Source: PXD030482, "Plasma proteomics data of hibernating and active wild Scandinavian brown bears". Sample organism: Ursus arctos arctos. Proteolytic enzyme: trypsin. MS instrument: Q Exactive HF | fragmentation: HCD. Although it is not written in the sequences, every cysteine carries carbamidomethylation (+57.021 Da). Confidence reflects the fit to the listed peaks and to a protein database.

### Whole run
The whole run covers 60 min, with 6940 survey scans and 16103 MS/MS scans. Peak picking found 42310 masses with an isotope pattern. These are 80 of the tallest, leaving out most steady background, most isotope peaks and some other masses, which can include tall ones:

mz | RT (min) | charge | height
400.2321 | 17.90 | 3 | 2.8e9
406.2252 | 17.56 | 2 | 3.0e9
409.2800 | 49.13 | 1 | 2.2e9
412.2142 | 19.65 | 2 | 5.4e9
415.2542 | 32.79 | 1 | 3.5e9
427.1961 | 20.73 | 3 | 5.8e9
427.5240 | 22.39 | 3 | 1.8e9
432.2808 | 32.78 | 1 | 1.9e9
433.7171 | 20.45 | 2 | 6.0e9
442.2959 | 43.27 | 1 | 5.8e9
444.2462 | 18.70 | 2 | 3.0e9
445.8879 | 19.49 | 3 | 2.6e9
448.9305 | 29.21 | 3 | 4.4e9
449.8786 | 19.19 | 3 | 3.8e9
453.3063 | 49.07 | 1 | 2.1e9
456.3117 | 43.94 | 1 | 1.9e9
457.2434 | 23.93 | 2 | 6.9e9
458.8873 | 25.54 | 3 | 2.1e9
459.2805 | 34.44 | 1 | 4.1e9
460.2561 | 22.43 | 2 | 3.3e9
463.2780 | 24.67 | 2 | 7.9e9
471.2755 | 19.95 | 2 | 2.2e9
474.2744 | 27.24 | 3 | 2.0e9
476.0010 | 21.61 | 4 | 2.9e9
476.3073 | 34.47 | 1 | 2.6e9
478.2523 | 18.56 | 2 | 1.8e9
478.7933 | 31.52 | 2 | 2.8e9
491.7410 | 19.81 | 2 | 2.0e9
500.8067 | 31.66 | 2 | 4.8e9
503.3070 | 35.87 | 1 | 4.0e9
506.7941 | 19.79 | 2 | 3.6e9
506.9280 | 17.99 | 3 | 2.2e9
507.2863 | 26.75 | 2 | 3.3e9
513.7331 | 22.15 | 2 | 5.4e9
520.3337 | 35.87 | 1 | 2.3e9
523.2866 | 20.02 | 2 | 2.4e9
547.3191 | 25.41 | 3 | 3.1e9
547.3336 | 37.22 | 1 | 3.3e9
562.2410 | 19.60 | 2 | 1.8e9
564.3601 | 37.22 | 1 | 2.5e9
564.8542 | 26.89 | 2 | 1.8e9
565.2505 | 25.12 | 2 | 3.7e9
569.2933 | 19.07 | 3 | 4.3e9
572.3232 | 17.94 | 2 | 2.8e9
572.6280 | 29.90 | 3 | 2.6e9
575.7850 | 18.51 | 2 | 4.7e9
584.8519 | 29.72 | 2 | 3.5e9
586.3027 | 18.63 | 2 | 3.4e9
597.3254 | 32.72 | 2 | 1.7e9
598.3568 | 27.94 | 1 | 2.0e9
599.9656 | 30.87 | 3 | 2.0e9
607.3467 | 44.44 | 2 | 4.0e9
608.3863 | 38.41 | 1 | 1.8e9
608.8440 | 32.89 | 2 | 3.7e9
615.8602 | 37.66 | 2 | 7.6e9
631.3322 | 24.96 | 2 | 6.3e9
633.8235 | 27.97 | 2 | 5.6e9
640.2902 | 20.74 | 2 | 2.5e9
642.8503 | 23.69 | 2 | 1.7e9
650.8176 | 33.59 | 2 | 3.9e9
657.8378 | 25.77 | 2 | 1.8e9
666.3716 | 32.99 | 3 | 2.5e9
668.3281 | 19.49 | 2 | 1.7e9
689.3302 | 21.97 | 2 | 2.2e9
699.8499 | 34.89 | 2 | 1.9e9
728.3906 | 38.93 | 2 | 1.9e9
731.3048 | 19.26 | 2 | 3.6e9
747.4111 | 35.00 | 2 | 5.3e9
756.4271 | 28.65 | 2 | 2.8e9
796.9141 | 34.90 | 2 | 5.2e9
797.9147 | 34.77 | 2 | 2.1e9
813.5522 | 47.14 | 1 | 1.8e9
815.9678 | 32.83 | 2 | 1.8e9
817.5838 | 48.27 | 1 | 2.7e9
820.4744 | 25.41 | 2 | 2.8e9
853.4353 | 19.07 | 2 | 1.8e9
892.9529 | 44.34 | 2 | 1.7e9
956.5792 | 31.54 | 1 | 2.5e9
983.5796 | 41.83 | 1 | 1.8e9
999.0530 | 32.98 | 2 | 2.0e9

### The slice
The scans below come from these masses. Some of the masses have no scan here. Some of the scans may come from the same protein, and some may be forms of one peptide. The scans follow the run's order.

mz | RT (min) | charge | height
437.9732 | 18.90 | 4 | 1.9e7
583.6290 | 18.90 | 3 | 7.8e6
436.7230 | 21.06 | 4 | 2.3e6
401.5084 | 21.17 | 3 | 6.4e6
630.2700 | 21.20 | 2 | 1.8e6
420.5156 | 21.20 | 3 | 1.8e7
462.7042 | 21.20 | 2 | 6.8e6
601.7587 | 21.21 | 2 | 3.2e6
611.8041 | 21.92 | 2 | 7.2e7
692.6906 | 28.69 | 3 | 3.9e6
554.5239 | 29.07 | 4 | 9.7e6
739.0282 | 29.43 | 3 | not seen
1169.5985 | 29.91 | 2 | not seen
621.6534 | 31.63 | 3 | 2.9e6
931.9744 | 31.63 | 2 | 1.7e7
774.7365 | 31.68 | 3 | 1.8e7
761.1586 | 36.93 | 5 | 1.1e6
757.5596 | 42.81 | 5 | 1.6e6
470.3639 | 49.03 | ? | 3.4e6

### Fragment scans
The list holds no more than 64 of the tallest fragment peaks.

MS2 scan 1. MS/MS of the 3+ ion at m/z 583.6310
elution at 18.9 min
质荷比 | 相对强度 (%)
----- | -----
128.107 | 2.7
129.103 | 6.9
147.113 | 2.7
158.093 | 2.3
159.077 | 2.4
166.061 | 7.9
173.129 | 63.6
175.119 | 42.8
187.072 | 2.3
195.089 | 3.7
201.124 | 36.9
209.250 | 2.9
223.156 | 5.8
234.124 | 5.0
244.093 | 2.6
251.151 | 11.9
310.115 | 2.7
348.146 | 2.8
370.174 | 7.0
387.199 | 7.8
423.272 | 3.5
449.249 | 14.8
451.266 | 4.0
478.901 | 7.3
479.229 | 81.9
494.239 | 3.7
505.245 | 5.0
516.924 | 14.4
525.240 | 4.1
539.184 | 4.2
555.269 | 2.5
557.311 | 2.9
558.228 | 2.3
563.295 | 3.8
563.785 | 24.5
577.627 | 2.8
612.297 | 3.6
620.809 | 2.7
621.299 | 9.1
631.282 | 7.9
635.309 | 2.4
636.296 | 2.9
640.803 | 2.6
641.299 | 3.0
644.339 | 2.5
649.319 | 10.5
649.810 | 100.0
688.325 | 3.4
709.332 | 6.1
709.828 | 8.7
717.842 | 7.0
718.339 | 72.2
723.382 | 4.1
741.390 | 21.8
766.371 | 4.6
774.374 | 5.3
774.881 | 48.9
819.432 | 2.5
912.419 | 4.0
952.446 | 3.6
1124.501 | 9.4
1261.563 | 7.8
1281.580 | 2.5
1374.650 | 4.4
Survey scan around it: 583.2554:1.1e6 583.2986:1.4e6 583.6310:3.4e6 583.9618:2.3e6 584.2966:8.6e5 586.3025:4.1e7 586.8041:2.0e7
Peak labels: 175.12 = y1 +R | 387.20 = y3 +PD | 557.31 = y5 +GI | 644.34 = y6 +S | 741.39 = y7 +P | 449.25 = y8 2+ +R | 563.79 = y10 2+ +ND | 621.30 = y11 2+ +D | 649.81 = y12 2+ +G | 718.34 = y13 2+ +H | 479.23 = y13 3+ | 774.88 = y14 2+ +I | 516.92 = y14 3+ | 201.12 = b2 +TV | 451.27 = b4 +IH | 158.09 = y1-NH3 | 370.17 = y3-NH3 | 723.38 = y7-H2O | 555.27 = y10-NH3 2+ | 612.30 = y11-H2O 2+ | 1281.58 = y12-NH3 | 640.80 = y12-H2O 2+ | 641.30 = y12-NH3 2+ | 709.33 = y13-H2O 2+ | 709.83 = y13-NH3 2+ | 766.37 = y14-NH3 2+ | 173.13 = a2 | 423.27 = a4 | 577.63 = p-H2O 3+ | 195.09 = HG internal | 223.16 = IH-CO internal | 251.15 = IH internal | 310.12 = HGD internal
Proposed sequence: TVIHGDNDRPSGIPDR - more likely than not

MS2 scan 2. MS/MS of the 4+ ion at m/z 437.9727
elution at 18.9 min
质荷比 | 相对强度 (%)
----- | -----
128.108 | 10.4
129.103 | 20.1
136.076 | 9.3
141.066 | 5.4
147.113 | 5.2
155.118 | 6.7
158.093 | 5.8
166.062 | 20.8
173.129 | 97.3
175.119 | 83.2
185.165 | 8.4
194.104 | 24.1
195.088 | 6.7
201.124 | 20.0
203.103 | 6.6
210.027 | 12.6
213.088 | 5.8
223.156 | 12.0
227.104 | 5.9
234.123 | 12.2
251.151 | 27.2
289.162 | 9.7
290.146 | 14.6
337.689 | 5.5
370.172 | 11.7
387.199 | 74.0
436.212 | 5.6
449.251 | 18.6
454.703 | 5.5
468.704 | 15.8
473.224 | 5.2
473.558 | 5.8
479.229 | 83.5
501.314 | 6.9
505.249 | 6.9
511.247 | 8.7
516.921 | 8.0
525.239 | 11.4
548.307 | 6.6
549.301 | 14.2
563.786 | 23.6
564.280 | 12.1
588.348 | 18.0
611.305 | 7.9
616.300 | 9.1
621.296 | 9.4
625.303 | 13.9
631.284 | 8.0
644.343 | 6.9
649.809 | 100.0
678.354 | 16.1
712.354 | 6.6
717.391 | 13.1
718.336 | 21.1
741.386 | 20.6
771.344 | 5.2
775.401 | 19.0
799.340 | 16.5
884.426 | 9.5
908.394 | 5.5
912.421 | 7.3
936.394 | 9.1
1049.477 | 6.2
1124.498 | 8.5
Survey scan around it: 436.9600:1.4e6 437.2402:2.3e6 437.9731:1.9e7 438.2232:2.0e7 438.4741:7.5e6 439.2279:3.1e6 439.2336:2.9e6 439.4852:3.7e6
Peak labels: 175.12 = y1 +R | 290.15 = y2 +D | 387.20 = y3 +P | 194.10 = y3 2+ | 644.34 = y6 +SGI | 741.39 = y7 +P | 449.25 = y8 2+ +R | 563.79 = y10 2+ +ND | 621.30 = y11 2+ +D | 649.81 = y12 2+ +G | 718.34 = y13 2+ +H | 479.23 = y13 3+ | 516.92 = y14 3+ +I | 201.12 = b2 +TV | 625.30 = b12 2+ | 158.09 = y1-NH3 | 370.17 = y3-NH3 | 616.30 = b12-H2O 2+ | 173.13 = a2 | 195.09 = HG internal | 213.09 = PD internal | 223.16 = IH-CO internal | 251.15 = IH internal
Proposed sequence: TVIHGDNDRPSGIPDR - more likely than not

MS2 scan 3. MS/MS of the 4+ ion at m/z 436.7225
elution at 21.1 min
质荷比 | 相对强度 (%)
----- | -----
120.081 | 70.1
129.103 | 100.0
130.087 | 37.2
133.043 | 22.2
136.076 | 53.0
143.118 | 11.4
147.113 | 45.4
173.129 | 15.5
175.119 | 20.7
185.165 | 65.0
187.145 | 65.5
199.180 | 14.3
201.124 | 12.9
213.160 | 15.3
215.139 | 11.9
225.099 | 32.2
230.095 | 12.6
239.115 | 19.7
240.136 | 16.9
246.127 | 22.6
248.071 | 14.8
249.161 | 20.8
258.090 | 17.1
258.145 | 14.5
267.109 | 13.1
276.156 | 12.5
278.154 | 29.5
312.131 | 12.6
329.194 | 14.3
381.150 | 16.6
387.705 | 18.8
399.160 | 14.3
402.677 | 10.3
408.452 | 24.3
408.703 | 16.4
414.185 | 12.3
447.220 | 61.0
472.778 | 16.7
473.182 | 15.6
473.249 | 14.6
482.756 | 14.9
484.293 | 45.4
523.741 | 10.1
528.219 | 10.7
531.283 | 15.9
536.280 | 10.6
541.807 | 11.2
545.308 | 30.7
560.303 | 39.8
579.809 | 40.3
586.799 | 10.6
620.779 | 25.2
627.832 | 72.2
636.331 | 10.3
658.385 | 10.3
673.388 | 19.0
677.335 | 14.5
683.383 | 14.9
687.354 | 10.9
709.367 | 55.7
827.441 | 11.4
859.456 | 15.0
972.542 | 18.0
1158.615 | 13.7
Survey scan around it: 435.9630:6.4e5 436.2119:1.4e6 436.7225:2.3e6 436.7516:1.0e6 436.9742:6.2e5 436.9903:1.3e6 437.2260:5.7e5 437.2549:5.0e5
Peak labels: 147.11 = y1 +K | 278.15 = y2 +M | 827.44 = y7 | 482.76 = y8 2+ +H | 531.28 = y9 2+ +P | 1158.62 = y10 +P | 579.81 = y10 2+ | 687.35 = y12 2+ +SQ | 408.45 = y14 4+ +PC | 129.10 = y1-H2O | 130.09 = y1-NH3 | 133.04 = C(cam) immonium | 408.70 = y14 4+ iso1
Proposed sequence: IPCSQPPHIEHGIMK - highly likely
From: LOW QUALITY PROTEIN: complement factor H-like (LOC103669361, A0A384CM87, Ursus maritimus)

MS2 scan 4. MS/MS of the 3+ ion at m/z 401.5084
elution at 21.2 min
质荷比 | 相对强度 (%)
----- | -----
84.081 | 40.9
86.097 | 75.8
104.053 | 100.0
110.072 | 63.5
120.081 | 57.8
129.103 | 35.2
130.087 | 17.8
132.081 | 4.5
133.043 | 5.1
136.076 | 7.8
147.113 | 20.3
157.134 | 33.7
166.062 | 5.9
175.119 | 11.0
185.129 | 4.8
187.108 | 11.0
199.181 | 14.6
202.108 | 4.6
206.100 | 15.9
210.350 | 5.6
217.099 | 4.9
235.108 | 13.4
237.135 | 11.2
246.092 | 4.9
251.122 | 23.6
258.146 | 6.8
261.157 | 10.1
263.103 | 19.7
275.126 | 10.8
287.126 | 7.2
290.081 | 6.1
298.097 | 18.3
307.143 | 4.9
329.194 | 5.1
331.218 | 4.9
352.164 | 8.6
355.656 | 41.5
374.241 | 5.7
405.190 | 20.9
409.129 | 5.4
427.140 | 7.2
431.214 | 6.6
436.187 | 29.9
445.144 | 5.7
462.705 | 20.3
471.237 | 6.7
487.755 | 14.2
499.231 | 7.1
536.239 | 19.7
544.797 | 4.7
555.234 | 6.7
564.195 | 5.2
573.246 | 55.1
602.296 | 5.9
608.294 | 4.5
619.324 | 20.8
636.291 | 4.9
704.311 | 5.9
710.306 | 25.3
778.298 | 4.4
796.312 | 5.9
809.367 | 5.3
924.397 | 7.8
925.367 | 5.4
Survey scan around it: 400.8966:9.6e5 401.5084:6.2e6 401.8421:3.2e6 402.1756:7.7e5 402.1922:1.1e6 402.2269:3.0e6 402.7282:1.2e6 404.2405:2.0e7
Peak labels: 147.11 = y1 +K | 436.19 = y3 +CE | 573.25 = y4 +H | 287.13 = y4 2+ | 710.31 = y5 +H | 355.66 = y5 2+ | 809.37 = y6 +V | 405.19 = y6 2+ | 924.40 = y7 +D | 462.71 = y7 2+ | 536.24 = y8 2+ +F | 129.10 = y1-H2O | 130.09 = y1-NH3 | 258.15 = y2-H2O | 555.23 = y4-H2O | 251.12 = a2 | 235.11 = FD-CO internal | 237.14 = VH internal | 263.10 = FD internal | 275.13 = HH internal | 290.08 = CE internal | 298.10 = HC internal | 352.16 = DVH internal | 409.13 = HCE-H2O internal | 427.14 = HCE internal | 499.23 = FDVH internal | 84.08 = K-NH3 immonium | 104.05 = M immonium | 110.07 = H immonium | 120.08 = F immonium | 133.04 = C(cam) immonium
Proposed sequence: MFDVHHCEK - almost certain
From: Alpha-1-antitrypsin (LOC103669781, A0A384CND2, Ursus maritimus)

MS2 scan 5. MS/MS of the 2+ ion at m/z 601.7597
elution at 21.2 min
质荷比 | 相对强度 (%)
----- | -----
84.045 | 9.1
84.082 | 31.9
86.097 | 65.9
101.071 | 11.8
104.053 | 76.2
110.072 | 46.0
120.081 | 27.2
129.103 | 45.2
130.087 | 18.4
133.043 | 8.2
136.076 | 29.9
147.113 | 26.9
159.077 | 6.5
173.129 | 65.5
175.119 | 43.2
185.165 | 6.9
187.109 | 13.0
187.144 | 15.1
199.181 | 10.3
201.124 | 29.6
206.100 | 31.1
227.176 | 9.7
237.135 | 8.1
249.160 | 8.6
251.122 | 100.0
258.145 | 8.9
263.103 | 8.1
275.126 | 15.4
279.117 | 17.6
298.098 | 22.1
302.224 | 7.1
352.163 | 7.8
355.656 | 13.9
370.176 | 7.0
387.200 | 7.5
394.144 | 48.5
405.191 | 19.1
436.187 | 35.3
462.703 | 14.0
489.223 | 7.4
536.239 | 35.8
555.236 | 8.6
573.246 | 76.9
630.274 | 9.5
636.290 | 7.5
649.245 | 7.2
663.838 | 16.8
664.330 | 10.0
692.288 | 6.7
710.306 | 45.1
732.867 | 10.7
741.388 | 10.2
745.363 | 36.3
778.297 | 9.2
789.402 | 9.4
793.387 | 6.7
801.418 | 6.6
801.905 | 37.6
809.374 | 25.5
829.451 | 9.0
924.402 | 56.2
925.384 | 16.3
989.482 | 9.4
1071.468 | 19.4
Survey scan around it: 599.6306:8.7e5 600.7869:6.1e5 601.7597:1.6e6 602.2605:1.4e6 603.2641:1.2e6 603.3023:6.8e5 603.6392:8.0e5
The same neutral mass as scan 4, at another charge and at about the same time. Recurring here: scan 4's y4, y5, y5 2+, y6, y6 2+, y7, y7 2+ and y8 2+.
Peak labels: 147.11 = y1 +K | 436.19 = y3 +CE | 573.25 = y4 +H | 710.31 = y5 +H | 355.66 = y5 2+ | 809.37 = y6 +V | 405.19 = y6 2+ | 924.40 = y7 +D | 462.70 = y7 2+ | 1071.47 = y8 +F | 536.24 = y8 2+ | 279.12 = b2 +MF | 394.14 = b3 +D | 630.27 = b5 +VH | 129.10 = y1-H2O | 130.09 = y1-NH3 | 258.15 = y2-H2O | 555.24 = y4-H2O | 251.12 = a2 | 237.14 = VH internal | 263.10 = FD internal | 275.13 = HH internal | 298.10 = HC internal | 352.16 = DVH internal | 489.22 = DVHH internal | 84.05 = E-H2O immonium | 84.08 = K-NH3 immonium | 104.05 = M immonium | 110.07 = H immonium | 120.08 = F immonium | 133.04 = C(cam) immonium
Proposed sequence: MFDVHHCEK - almost certain
From: Alpha-1-antitrypsin (LOC103669781, A0A384CND2, Ursus maritimus)

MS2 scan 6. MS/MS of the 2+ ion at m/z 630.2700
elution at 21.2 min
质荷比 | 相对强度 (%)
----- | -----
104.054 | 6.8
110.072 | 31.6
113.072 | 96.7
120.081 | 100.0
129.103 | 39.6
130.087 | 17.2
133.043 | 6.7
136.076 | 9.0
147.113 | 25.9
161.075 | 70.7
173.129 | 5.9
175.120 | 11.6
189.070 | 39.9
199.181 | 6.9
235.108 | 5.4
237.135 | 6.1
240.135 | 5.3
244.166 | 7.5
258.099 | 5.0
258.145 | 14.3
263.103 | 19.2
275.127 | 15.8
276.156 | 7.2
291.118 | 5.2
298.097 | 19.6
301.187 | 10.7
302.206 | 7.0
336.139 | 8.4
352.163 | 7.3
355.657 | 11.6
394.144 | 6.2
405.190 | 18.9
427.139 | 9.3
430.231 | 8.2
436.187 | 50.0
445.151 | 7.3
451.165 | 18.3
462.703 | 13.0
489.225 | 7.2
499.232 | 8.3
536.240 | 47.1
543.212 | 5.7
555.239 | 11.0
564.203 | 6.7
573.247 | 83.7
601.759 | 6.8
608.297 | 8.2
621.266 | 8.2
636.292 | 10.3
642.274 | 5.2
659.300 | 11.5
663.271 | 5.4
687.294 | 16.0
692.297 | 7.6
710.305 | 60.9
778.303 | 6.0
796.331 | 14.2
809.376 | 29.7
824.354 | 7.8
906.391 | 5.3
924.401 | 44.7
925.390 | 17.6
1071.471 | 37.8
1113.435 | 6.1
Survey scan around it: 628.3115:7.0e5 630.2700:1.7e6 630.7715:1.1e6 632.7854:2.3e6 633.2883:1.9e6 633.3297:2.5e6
Against scan 5, the neutral mass is about 57.02 Da heavier. The two peak together, so the shorter may have broken off the longer in the ion source. Shared peaks include scan 5's y5, y5 2+, y6, y6 2+, y7, y7 2+, y8 and y8 2+. Moved by the same mass: that scan's b2 to 336.14 (b3 here), b3 to 451.17 (b4 here), b5 to 687.29 (b6 here).
Peak labels: 147.11 = y1 +K | 276.16 = y2 +E | 436.19 = y3 +C | 573.25 = y4 +H | 710.31 = y5 +H | 355.66 = y5 2+ | 809.38 = y6 +V | 405.19 = y6 2+ | 924.40 = y7 +D | 462.70 = y7 2+ | 1071.47 = y8 +F | 536.24 = y8 2+ | 601.76 = y9 2+ +M | 189.07 = b2 +GM | 336.14 = b3 +F | 451.17 = b4 +D | 687.29 = b6 +VH | 824.35 = b7 +H | 1113.44 = b9 +CE | 129.10 = y1-H2O | 130.09 = y1-NH3 | 258.15 = y2-H2O | 555.24 = y4-H2O | 692.30 = y5-H2O | 906.39 = y7-H2O | 161.08 = a2 | 659.30 = a6 | 621.27 = p-H2O 2+ | 235.11 = FD-CO internal | 237.14 = VH internal | 263.10 = FD internal | 275.13 = HH internal | 298.10 = HC internal | 352.16 = DVH internal | 394.14 = MFD internal | 427.14 = HCE internal | 489.23 = DVHH internal | 499.23 = FDVH internal | 564.20 = HHCE internal | 104.05 = M immonium | 110.07 = H immonium | 120.08 = F immonium | 133.04 = C(cam) immonium
Proposed sequence: GMFDVHHCEK - almost certain
From: Alpha-1-antitrypsin (LOC103669781, A0A384CND2, Ursus maritimus)

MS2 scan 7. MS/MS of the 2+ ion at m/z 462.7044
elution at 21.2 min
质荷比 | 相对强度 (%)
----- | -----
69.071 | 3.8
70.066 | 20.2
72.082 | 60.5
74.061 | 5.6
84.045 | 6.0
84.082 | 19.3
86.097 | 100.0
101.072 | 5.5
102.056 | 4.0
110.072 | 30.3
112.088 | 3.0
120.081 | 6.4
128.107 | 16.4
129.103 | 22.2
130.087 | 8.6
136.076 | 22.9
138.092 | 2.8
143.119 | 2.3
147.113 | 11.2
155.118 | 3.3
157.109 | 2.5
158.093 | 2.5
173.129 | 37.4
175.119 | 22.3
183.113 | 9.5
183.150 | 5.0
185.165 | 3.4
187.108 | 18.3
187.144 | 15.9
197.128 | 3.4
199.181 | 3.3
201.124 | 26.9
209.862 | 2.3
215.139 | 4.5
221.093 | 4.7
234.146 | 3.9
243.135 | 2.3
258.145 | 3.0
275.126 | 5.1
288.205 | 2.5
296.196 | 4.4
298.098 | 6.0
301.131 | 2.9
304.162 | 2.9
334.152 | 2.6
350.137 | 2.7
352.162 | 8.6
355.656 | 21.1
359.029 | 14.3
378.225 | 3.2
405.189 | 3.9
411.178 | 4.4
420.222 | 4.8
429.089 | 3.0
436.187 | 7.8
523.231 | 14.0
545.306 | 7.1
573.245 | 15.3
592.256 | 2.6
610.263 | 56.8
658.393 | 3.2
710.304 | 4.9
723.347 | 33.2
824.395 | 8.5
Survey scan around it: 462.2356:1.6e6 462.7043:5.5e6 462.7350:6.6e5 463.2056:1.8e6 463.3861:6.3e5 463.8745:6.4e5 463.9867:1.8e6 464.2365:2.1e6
Relative to scan 4, this peptide measures about 278.11 Da lighter. The two peak together, so the shorter may have broken off the longer in the ion source. Shared peaks include scan 4's y1, y3, y4, y5, y5 2+ and y6 2+.
Peak labels: 147.11 = y1 +K | 436.19 = y3 +CE | 573.25 = y4 +H | 710.30 = y5 +H | 355.66 = y5 2+ | 405.19 = y6 2+ +V | 352.16 = b3 +DVH | 129.10 = y1-H2O | 130.09 = y1-NH3 | 258.15 = y2-H2O | 334.15 = b3-H2O | 187.11 = a2 | 72.08 = V immonium | 84.05 = E-H2O immonium | 84.08 = K-NH3 immonium | 102.06 = E immonium | 110.07 = H immonium
Proposed sequence: DVHHCEK - highly likely
From: Alpha-1-antitrypsin (LOC103669781, A0A384CND2, Ursus maritimus)

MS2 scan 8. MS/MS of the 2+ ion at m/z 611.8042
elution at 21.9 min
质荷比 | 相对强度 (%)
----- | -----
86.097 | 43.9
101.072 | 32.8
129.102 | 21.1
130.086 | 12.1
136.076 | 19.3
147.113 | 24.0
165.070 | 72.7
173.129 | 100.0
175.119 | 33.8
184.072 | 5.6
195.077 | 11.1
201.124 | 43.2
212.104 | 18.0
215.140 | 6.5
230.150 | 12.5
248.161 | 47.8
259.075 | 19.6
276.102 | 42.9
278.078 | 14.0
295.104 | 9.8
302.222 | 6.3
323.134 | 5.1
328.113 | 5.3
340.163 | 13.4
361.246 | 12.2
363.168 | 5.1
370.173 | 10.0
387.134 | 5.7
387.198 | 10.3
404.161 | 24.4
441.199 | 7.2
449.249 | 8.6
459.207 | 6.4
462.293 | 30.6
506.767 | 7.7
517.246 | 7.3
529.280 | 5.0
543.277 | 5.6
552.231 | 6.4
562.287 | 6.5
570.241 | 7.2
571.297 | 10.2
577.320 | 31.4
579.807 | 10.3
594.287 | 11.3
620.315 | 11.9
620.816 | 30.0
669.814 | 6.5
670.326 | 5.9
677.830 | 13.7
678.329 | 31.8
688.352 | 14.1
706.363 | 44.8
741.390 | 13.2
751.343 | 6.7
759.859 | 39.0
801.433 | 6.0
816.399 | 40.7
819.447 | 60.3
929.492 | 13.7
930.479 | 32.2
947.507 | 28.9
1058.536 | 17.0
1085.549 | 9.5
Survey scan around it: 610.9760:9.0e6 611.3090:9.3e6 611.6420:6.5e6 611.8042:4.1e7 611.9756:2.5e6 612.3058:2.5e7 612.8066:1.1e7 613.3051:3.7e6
Peak labels: 147.11 = y1 +K | 248.16 = y2 +T | 361.25 = y3 +L | 462.29 = y4 +T | 577.32 = y5 +D | 706.36 = y6 +E | 819.45 = y7 +L | 947.51 = y8 +Q | 276.10 = b2 +M[Oxidation]Q | 404.16 = b3 +Q | 517.25 = b4 +L | 129.10 = y1-H2O | 130.09 = y1-NH3 | 230.15 = y2-H2O | 688.35 = y6-H2O | 801.43 = y7-H2O | 929.49 = y8-H2O | 930.48 = y8-NH3 | 1058.54 = y9-NH3 | 529.28 = y9-H2O 2+ | 212.10 = b2-CH4SO | 259.08 = b2-NH3 | 340.16 = b3-CH4SO | 387.13 = b3-NH3 | 579.81 = p-CH4SO 2+ | 215.14 = TL internal | 459.21 = LEDT internal | 86.10 = L/I immonium | 101.07 = Q immonium
Proposed sequence: M[Oxidation]QQLEDTLTK - almost certain
From: Alpha-1-antitrypsin (LOC103669781, A0A384CND2, Ursus maritimus)

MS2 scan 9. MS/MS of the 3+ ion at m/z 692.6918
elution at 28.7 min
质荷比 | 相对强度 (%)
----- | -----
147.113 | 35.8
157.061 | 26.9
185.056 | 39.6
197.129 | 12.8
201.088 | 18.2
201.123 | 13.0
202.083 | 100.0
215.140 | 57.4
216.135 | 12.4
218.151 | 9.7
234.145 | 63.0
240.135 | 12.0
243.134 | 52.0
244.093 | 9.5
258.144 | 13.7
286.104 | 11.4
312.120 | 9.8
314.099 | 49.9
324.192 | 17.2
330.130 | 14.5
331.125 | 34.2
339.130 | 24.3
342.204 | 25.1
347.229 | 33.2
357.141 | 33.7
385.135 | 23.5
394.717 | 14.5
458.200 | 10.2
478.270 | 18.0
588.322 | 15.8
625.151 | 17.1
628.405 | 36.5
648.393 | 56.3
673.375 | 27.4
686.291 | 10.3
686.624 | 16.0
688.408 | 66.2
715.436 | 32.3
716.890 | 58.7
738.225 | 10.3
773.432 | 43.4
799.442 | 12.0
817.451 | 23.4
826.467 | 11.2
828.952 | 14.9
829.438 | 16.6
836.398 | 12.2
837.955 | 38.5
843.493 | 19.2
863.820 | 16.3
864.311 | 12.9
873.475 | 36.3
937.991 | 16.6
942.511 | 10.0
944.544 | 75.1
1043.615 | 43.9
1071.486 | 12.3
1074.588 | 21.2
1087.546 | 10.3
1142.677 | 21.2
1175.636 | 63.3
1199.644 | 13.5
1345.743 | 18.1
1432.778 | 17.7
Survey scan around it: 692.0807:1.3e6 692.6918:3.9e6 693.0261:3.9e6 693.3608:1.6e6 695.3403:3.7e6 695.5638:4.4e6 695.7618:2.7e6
Peak labels: 147.11 = y1 +K | 234.15 = y2 +S | 347.23 = y3 +L | 478.27 = y4 +M | 688.41 = y6 +PL | 817.45 = y7 +E | 1074.59 = y9 +EK | 1175.64 = y10 +T | 588.32 = y10 2+ | 1345.74 = y12 +GI | 673.38 = y12 2+ | 1432.78 = y13 +S | 716.89 = y13 2+ | 773.43 = y14 2+ +L | 837.96 = y15 2+ +E | 873.48 = y16 2+ +A | 937.99 = y17 2+ +E | 202.08 = b2 +SN | 331.13 = b3 +E | 216.14 = y2-H2O | 799.44 = y7-H2O | 828.95 = y15-H2O 2+ | 829.44 = y15-NH3 2+ | 185.06 = b2-NH3 | 314.10 = b3-NH3 | 385.14 = b4-NH3 | 197.13 = IT-H2O internal | 201.09 = EA internal | 201.12 = LS internal | 215.14 = IT internal | 240.14 = EK-H2O internal | 243.13 = EL internal | 244.09 = NE internal | 258.14 = EK internal | 312.12 = EAE-H2O internal | 330.13 = EAE internal
Proposed sequence: SNEAELSGITEKEPLMLSK - almost certain
From: Alpha-1-antitrypsin (LOC103669781, A0A384CND2, Ursus maritimus)

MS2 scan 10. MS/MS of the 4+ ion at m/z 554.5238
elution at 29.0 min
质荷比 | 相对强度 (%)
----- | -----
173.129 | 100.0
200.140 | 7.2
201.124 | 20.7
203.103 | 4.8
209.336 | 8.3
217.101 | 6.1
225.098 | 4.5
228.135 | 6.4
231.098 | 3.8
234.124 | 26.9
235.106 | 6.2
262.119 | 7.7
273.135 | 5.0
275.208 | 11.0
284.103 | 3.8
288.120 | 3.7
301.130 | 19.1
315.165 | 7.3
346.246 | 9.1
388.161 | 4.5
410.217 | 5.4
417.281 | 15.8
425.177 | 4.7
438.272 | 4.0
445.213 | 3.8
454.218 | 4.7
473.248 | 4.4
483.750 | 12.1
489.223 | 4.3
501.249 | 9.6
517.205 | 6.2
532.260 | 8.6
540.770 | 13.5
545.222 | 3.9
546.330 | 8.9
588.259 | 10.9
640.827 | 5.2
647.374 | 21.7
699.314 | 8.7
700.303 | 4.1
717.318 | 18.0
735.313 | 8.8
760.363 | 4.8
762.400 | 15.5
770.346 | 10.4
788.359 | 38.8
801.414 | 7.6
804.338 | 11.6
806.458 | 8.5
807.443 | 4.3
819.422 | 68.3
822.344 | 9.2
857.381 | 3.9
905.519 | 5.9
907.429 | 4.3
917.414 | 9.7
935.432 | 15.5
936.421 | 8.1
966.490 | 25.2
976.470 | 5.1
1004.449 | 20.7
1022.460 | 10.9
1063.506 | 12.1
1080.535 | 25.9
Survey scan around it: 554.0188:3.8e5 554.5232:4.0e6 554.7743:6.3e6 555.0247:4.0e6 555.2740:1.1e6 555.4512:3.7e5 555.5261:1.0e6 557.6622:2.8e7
Peak labels: 275.21 = y2 +KK | 346.25 = y3 +A | 417.28 = y4 +A | 546.33 = y5 +E | 647.37 = y6 +T | 762.40 = y7 +D | 819.42 = y8 +G | 410.22 = y8 2+ | 966.49 = y9 +F | 483.75 = y9 2+ | 1080.54 = y10 +N | 540.77 = y10 2+ | 640.83 = y12 2+ +SI | 201.12 = b2 +SL | 501.25 = b4 +YH | 717.32 = b6 +SE | 788.36 = b7 +A | 935.43 = b8 +F | 1022.46 = b9 +S | 801.41 = y8-H2O | 1063.51 = y10-NH3 | 532.26 = y10-NH3 2+ | 699.31 = b6-H2O | 770.35 = b7-H2O | 917.41 = b8-H2O | 1004.45 = b9-H2O | 173.13 = a2 | 473.25 = a4 | 760.36 = a7 | 907.43 = a8 | 200.14 = AK internal | 203.10 = TE-CO internal | 225.10 = HS internal | 228.14 = IN internal | 231.10 = TE internal | 234.12 = NF-CO internal | 235.11 = FS internal | 262.12 = NF internal | 273.14 = YH-CO internal | 288.12 = SEA internal | 301.13 = YH internal | 315.17 = SIN internal | 388.16 = YHS internal | 425.18 = HSEA internal | 517.21 = YHSE internal
Proposed sequence: SLYHSEAFSINFGDTEAAKK - almost certain
From: Alpha-1-antitrypsin (LOC103669781, A0A384CND2, Ursus maritimus)

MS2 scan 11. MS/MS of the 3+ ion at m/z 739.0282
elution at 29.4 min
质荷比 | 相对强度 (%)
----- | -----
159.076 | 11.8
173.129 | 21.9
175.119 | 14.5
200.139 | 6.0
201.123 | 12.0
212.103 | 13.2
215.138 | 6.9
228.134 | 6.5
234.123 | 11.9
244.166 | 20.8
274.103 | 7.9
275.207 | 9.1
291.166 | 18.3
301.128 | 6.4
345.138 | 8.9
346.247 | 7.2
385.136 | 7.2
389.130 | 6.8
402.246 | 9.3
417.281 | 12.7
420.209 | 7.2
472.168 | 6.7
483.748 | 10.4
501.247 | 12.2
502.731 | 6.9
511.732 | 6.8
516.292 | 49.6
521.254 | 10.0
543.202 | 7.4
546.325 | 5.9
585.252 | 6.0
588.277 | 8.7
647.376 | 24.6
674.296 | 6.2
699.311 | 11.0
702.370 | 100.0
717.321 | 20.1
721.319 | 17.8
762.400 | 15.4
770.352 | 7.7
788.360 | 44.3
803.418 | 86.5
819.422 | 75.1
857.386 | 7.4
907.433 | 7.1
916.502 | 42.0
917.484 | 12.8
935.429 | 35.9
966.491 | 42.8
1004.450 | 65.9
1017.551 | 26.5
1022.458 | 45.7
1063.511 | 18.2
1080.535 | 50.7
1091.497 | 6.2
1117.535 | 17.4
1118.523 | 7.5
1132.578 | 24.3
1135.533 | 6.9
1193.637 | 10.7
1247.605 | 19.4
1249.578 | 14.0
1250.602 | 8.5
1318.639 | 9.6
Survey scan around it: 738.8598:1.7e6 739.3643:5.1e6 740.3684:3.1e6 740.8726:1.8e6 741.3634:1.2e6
The same neutral mass as scan 10, at another charge and at about the same time. Shared peaks include that scan's y4, y5, y6, y7, y8, y9, y9 2+ and y10.
Peak labels: 275.21 = y2 +KK | 346.25 = y3 +A | 417.28 = y4 +A | 546.33 = y5 +E | 647.38 = y6 +T | 762.40 = y7 +D | 819.42 = y8 +G | 966.49 = y9 +F | 483.75 = y9 2+ | 1080.54 = y10 +N | 201.12 = b2 +SL | 501.25 = b4 +YH | 588.28 = b5 +S | 717.32 = b6 +E | 788.36 = b7 +A | 935.43 = b8 +F | 1022.46 = b9 +S | 511.73 = b9 2+ | 1135.53 = b10 +I | 1249.58 = b11 +N | 1063.51 = y10-NH3 | 699.31 = b6-H2O | 770.35 = b7-H2O | 1004.45 = b9-H2O | 502.73 = b9-H2O 2+ | 1117.54 = b10-H2O | 173.13 = a2 | 907.43 = a8 | 200.14 = AK internal | 228.13 = IN internal | 274.10 = GDT internal | 301.13 = YH internal
Proposed sequence: SLYHSEAFSINFGDTEAAKK - almost certain
From: Alpha-1-antitrypsin (LOC103669781, A0A384CND2, Ursus maritimus)
Likely interfering peptide: ASADDTLTWNNLR/2 at m/z 738.86, with 159.08 = b2 | 175.12 = y1 | 345.14 = b4 | 402.25 = y3 | 516.29 = y4 | 674.30 = b7 | 702.37 = y5 | 803.42 = y6 | 916.50 = y7 | 1017.55 = y8 | 1132.58 = y9 | 1247.61 = y10 | 1318.64 = y11

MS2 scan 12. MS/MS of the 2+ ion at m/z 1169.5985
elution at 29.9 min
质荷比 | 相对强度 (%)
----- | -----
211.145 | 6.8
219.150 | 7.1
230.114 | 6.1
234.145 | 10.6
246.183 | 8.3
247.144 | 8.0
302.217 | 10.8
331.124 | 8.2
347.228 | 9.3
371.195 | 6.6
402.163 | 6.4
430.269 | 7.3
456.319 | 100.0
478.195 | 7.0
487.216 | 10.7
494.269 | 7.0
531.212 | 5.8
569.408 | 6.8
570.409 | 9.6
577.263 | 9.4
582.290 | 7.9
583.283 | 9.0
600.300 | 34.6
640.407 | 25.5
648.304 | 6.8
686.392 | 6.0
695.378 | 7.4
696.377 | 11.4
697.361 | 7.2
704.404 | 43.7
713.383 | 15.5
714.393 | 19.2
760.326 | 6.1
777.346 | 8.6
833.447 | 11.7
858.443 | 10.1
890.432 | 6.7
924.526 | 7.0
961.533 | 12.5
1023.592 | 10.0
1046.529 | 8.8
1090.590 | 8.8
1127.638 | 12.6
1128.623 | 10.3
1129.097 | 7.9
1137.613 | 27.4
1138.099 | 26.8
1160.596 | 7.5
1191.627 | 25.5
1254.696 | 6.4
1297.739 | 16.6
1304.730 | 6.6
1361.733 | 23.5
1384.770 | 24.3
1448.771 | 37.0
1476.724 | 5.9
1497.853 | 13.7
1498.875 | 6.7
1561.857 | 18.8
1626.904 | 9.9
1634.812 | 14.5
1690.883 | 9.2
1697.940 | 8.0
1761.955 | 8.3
Peak labels: 234.15 = y2 +SK | 347.23 = y3 +L | 494.27 = y4 +M[Oxidation] | 704.40 = y6 +PL | 833.45 = y7 +E | 961.53 = y8 +K | 1090.59 = y9 +E | 1191.63 = y10 +T | 1304.73 = y11 +I | 1361.73 = y12 +G | 1448.77 = y13 +S | 1561.86 = y14 +L | 1690.88 = y15 +E | 1761.96 = y16 +A | 1046.53 = y19 2+ +SNE | 247.14 = b2 +VF | 577.26 = b5 +SNE | 648.30 = b6 +A | 777.35 = b7 +E | 890.43 = b8 +L | 1634.81 = b15 | 430.27 = y4-CH4SO | 640.41 = y6-CH4SO | 686.39 = y6-H2O | 1127.64 = y10-CH4SO | 1297.74 = y12-CH4SO | 1384.77 = y13-CH4SO | 1497.85 = y14-CH4SO | 1626.90 = y15-CH4SO | 1697.94 = y16-CH4SO | 760.33 = b7-NH3 | 219.15 = a2 | 1160.60 = p-H2O 2+ | 331.12 = SNE internal | 402.16 = SNEA internal | 478.20 = FSNE internal
Proposed sequence: VFSNEAELSGITEKEPLM[Oxidation]LSK - almost certain
From: Alpha-1-antitrypsin (LOC103669781, A0A384CND2, Ursus maritimus)

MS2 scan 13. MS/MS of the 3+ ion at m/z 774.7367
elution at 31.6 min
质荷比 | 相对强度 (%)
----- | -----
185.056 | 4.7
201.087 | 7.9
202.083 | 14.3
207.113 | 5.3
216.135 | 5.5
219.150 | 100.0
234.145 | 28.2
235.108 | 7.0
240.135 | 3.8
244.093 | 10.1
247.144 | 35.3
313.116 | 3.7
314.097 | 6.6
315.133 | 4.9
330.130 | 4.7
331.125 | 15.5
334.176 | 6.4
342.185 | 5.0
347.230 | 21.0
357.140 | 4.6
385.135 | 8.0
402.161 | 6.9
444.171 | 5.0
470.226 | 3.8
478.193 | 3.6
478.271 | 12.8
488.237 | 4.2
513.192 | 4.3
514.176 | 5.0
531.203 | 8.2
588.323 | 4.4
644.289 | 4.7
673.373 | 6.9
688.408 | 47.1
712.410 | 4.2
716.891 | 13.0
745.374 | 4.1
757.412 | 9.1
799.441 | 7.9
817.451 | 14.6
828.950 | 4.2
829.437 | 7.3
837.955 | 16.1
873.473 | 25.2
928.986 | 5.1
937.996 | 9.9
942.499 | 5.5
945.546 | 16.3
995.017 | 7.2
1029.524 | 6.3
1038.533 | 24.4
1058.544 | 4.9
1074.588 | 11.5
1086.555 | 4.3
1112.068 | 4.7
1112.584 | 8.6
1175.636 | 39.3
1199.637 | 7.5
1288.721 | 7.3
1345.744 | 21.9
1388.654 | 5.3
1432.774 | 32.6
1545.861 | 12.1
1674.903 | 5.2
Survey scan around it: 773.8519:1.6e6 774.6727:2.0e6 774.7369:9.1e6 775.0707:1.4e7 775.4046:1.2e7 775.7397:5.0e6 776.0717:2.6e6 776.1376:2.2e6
Compared with scan 12, this peptide measures about 15.99 Da lighter. Recurring here: scan 12's b2, y2 and y3. Moved by the same mass: that scan's y4 to 478.27, y6 to 688.41, y7 to 817.45, y8 to 945.55, y9 to 1074.59.
Peak labels: 234.15 = y2 +SK | 347.23 = y3 +L | 478.27 = y4 +M | 688.41 = y6 +PL | 817.45 = y7 +E | 945.55 = y8 +K | 1074.59 = y9 +E | 1175.64 = y10 +T | 588.32 = y10 2+ | 1288.72 = y11 +I | 1345.74 = y12 +G | 673.37 = y12 2+ | 1432.77 = y13 +S | 716.89 = y13 2+ | 1545.86 = y14 +L | 1674.90 = y15 +E | 837.96 = y15 2+ | 873.47 = y16 2+ +A | 938.00 = y17 2+ +E | 995.02 = y18 2+ +N | 1038.53 = y19 2+ +S | 1112.07 = y20 2+ +F | 247.14 = b2 +VF | 334.18 = b3 +S | 216.14 = y2-H2O | 799.44 = y7-H2O | 828.95 = y15-H2O 2+ | 829.44 = y15-NH3 2+ | 928.99 = y17-H2O 2+ | 1029.52 = y19-H2O 2+ | 219.15 = a2 | 201.09 = EA internal | 202.08 = SN internal | 207.11 = FS-CO internal | 235.11 = FS internal | 244.09 = NE internal | 313.12 = SNE-H2O internal | 315.13 = NEA internal | 330.13 = EAE internal | 331.13 = SNE internal | 342.19 = PLM internal | 402.16 = SNEA internal | 444.17 = NEAE internal | 478.19 = FSNE internal | 488.24 = TEKE internal
Proposed sequence: VFSNEAELSGITEKEPLMLSK - almost certain
From: Alpha-1-antitrypsin (LOC103669781, A0A384CND2, Ursus maritimus)

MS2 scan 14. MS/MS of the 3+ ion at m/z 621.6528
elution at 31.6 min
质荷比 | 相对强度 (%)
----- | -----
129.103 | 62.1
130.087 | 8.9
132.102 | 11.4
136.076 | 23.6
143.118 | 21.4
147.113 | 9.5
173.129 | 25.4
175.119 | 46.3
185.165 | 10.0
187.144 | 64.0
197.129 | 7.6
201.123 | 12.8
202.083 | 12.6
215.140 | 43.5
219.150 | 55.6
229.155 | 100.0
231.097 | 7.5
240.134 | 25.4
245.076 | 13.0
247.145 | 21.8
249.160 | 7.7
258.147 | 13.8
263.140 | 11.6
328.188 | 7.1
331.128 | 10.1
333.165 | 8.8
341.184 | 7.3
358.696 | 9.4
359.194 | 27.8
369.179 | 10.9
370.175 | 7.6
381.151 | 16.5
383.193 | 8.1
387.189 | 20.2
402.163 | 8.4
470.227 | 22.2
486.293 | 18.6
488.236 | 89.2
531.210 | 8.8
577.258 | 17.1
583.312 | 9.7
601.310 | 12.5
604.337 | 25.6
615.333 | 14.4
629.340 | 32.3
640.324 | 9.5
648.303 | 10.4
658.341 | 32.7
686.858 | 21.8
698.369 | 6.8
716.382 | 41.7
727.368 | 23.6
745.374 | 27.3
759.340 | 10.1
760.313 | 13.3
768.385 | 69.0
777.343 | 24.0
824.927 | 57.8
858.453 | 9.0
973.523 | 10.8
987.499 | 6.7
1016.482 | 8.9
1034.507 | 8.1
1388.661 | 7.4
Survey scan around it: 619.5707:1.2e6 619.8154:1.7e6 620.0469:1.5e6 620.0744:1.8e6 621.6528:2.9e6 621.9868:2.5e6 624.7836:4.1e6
Against scan 13, this peptide measures about 459.25 Da lighter. The peaks in common include scan 13's b2. Shifted by that mass, divided by the ion's charge: scan 13's y6 to 229.16 (y2 here), y8 to 486.29 (y4 here), y9 to 615.33 (y5 here), y10 to 716.38 (y6 here), y10 2+ to 358.70 (y6 2+ here).
Peak labels: 132.10 = y1 +L | 229.16 = y2 +P | 486.29 = y4 +KE | 615.33 = y5 +E | 716.38 = y6 +T | 358.70 = y6 2+ | 973.52 = y9 +SGI | 247.15 = b2 +VF | 577.26 = b5 +SNE | 648.30 = b6 +A | 777.34 = b7 +E | 698.37 = y6-H2O | 760.31 = b7-NH3 | 219.15 = a2 | 240.13 = LSG-H2O internal | 258.15 = LSG internal | 331.13 = SNE internal | 341.18 = TEK-H2O internal | 359.19 = TEK internal | 369.18 = EKE-H2O internal | 387.19 = EKE internal | 402.16 = SNEA internal | 488.24 = TEKE internal
Proposed sequence: VFSNEAELSGITEKEPL - almost certain
From: Alpha-1-antitrypsin (LOC103669781, A0A384CND2, Ursus maritimus)

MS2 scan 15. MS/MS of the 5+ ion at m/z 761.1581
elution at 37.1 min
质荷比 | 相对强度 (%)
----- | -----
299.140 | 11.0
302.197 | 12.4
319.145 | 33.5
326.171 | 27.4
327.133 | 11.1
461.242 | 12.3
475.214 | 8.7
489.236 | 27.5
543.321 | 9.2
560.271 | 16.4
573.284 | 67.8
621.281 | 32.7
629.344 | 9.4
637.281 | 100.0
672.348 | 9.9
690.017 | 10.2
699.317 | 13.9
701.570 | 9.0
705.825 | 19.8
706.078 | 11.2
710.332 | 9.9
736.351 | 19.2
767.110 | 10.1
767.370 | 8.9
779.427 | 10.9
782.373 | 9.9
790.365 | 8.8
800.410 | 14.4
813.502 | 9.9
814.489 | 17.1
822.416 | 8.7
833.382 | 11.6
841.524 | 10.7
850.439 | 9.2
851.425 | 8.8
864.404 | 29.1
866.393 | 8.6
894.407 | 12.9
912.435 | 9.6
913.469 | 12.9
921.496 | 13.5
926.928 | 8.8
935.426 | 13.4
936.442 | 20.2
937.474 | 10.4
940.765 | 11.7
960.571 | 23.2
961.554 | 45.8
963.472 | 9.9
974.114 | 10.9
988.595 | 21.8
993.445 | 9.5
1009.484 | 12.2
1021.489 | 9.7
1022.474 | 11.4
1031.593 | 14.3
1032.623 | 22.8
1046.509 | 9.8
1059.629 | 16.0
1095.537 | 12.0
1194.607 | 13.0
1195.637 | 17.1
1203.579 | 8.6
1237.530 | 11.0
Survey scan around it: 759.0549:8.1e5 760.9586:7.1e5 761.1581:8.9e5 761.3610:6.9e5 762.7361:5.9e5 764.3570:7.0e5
Peak labels: 637.28 = y5 | 319.15 = y5 2+ | 736.35 = y6 +V | 864.40 = y7 +Q | 963.47 = y8 +V | 629.34 = b5 | 1009.48 = b17 2+ | 790.37 = b20 3+ +HVD | 833.38 = b21 3+ +E | 573.28 = y5-CH4SO | 672.35 = y6-CH4SO | 800.41 = y7-CH4SO | 1046.51 = y9-H2O | 926.93 = b16-H2O 2+
Proposed sequence: GKWEKPFEAEHTSVEDFHVDEHTTVQVPM[Oxidation]MSR via the M+2 peak - about even; or GKWEKPFEAEHTSVEDFHVDEHTTVQVPMM[Oxidation]SR via the M+2 peak - about even; or GKWEKPFEAEHTSVEDFHVDEHTTVQVP[Oxidation]MMSR via the M+2 peak - less likely
Positional isomers that this scan does not fully resolve.
From: Alpha-1-antitrypsin (LOC103669781, A0A384CND2, Ursus maritimus)

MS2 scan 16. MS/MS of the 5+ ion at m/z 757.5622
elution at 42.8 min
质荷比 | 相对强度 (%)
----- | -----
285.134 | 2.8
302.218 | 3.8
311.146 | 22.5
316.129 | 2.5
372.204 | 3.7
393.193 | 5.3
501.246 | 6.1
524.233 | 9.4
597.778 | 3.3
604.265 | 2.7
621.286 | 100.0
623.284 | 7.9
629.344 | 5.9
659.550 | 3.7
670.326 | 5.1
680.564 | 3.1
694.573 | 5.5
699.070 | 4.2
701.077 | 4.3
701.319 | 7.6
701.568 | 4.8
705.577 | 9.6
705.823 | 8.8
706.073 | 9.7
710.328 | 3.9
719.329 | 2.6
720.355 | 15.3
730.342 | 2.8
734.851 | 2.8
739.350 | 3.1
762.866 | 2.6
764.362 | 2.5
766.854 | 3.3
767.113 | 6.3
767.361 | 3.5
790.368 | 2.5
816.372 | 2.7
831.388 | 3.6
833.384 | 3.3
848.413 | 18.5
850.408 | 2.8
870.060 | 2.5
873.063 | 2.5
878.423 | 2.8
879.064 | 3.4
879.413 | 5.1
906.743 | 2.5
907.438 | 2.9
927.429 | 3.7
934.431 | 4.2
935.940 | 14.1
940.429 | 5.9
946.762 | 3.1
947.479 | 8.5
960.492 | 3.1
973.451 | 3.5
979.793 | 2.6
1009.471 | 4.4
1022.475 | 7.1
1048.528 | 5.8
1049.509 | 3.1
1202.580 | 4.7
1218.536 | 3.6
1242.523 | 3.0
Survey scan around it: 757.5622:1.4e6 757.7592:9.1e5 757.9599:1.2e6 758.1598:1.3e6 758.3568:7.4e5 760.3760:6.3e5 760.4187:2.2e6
Peak labels: 393.19 = y3 +MSR | 524.23 = y4 +M | 621.29 = y5 +P | 311.15 = y5 2+ | 720.36 = y6 +V | 848.41 = y7 +Q | 947.48 = y8 +V | 1048.53 = y9 +T | 372.20 = b3 +GKW | 501.25 = b4 +E | 629.34 = b5 +K | 1202.58 = b10 | 670.33 = b11 2+ +H | 764.36 = b13 2+ +TS | 878.42 = b15 2+ +VE | 935.94 = b16 2+ +D | 1009.47 = b17 2+ +F | 790.37 = b20 3+ +HVD | 833.38 = b21 3+ +E | 879.06 = b22 3+ +H | 604.27 = y5-NH3 | 831.39 = y7-NH3 | 927.43 = b16-NH3 2+ | 285.13 = FH internal | 316.13 = WE internal
Proposed sequence: GKWEKPFEAEHTSVEDFHVDEHTTVQVPMMSR - highly likely
From: Alpha-1-antitrypsin (LOC103669781, A0A384CND2, Ursus maritimus)

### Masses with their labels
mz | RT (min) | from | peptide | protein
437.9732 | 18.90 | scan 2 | TVIHGDNDRPSGIPDR (uncertain) | -
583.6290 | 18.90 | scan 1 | TVIHGDNDRPSGIPDR (uncertain) | -
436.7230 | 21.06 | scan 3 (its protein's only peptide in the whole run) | IPCSQPPHIEHGIMK | LOW QUALITY PROTEIN: complement factor H-like (A0A384CM87) (rests on one peptide)
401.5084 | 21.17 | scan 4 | MFDVHHCEK | Alpha-1-antitrypsin (A0A384CND2)
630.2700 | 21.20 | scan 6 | GMFDVHHCEK | Alpha-1-antitrypsin (A0A384CND2)
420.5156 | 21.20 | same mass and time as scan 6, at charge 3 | GMFDVHHCEK | Alpha-1-antitrypsin (A0A384CND2)
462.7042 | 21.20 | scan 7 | DVHHCEK | Alpha-1-antitrypsin (A0A384CND2)
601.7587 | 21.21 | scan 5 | MFDVHHCEK | Alpha-1-antitrypsin (A0A384CND2)
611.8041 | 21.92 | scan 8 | M[Oxidation]QQLEDTLTK | Alpha-1-antitrypsin (A0A384CND2)
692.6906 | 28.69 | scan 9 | SNEAELSGITEKEPLMLSK | Alpha-1-antitrypsin (A0A384CND2)
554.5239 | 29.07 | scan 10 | SLYHSEAFSINFGDTEAAKK | Alpha-1-antitrypsin (A0A384CND2)
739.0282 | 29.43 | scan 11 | SLYHSEAFSINFGDTEAAKK | Alpha-1-antitrypsin (A0A384CND2)
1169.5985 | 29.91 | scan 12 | VFSNEAELSGITEKEPLM[Oxidation]LSK | Alpha-1-antitrypsin (A0A384CND2)
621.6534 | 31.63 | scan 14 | VFSNEAELSGITEKEPL | Alpha-1-antitrypsin (A0A384CND2)
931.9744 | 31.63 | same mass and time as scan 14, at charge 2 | VFSNEAELSGITEKEPL | Alpha-1-antitrypsin (A0A384CND2)
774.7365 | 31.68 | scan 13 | VFSNEAELSGITEKEPLMLSK | Alpha-1-antitrypsin (A0A384CND2)
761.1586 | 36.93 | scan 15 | GKWEKPFEAEHTSVEDFHVDEHTTVQVPM[Oxidation]MSR via the M+2 peak (site uncertain) | Alpha-1-antitrypsin (A0A384CND2)
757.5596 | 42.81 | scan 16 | GKWEKPFEAEHTSVEDFHVDEHTTVQVPMMSR | Alpha-1-antitrypsin (A0A384CND2)
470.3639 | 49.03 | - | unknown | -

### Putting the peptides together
- Scans 4, 5, 6, 7, 8, 9, 10, 11, 12, 13, 14, 15 and 16: 9 peptides of Alpha-1-antitrypsin (LOC103669781, A0A384CND2, Ursus maritimus). These scans cover residues 163-182, 219-250, 252-261, 287-296 and 338-358 of its 421 residues.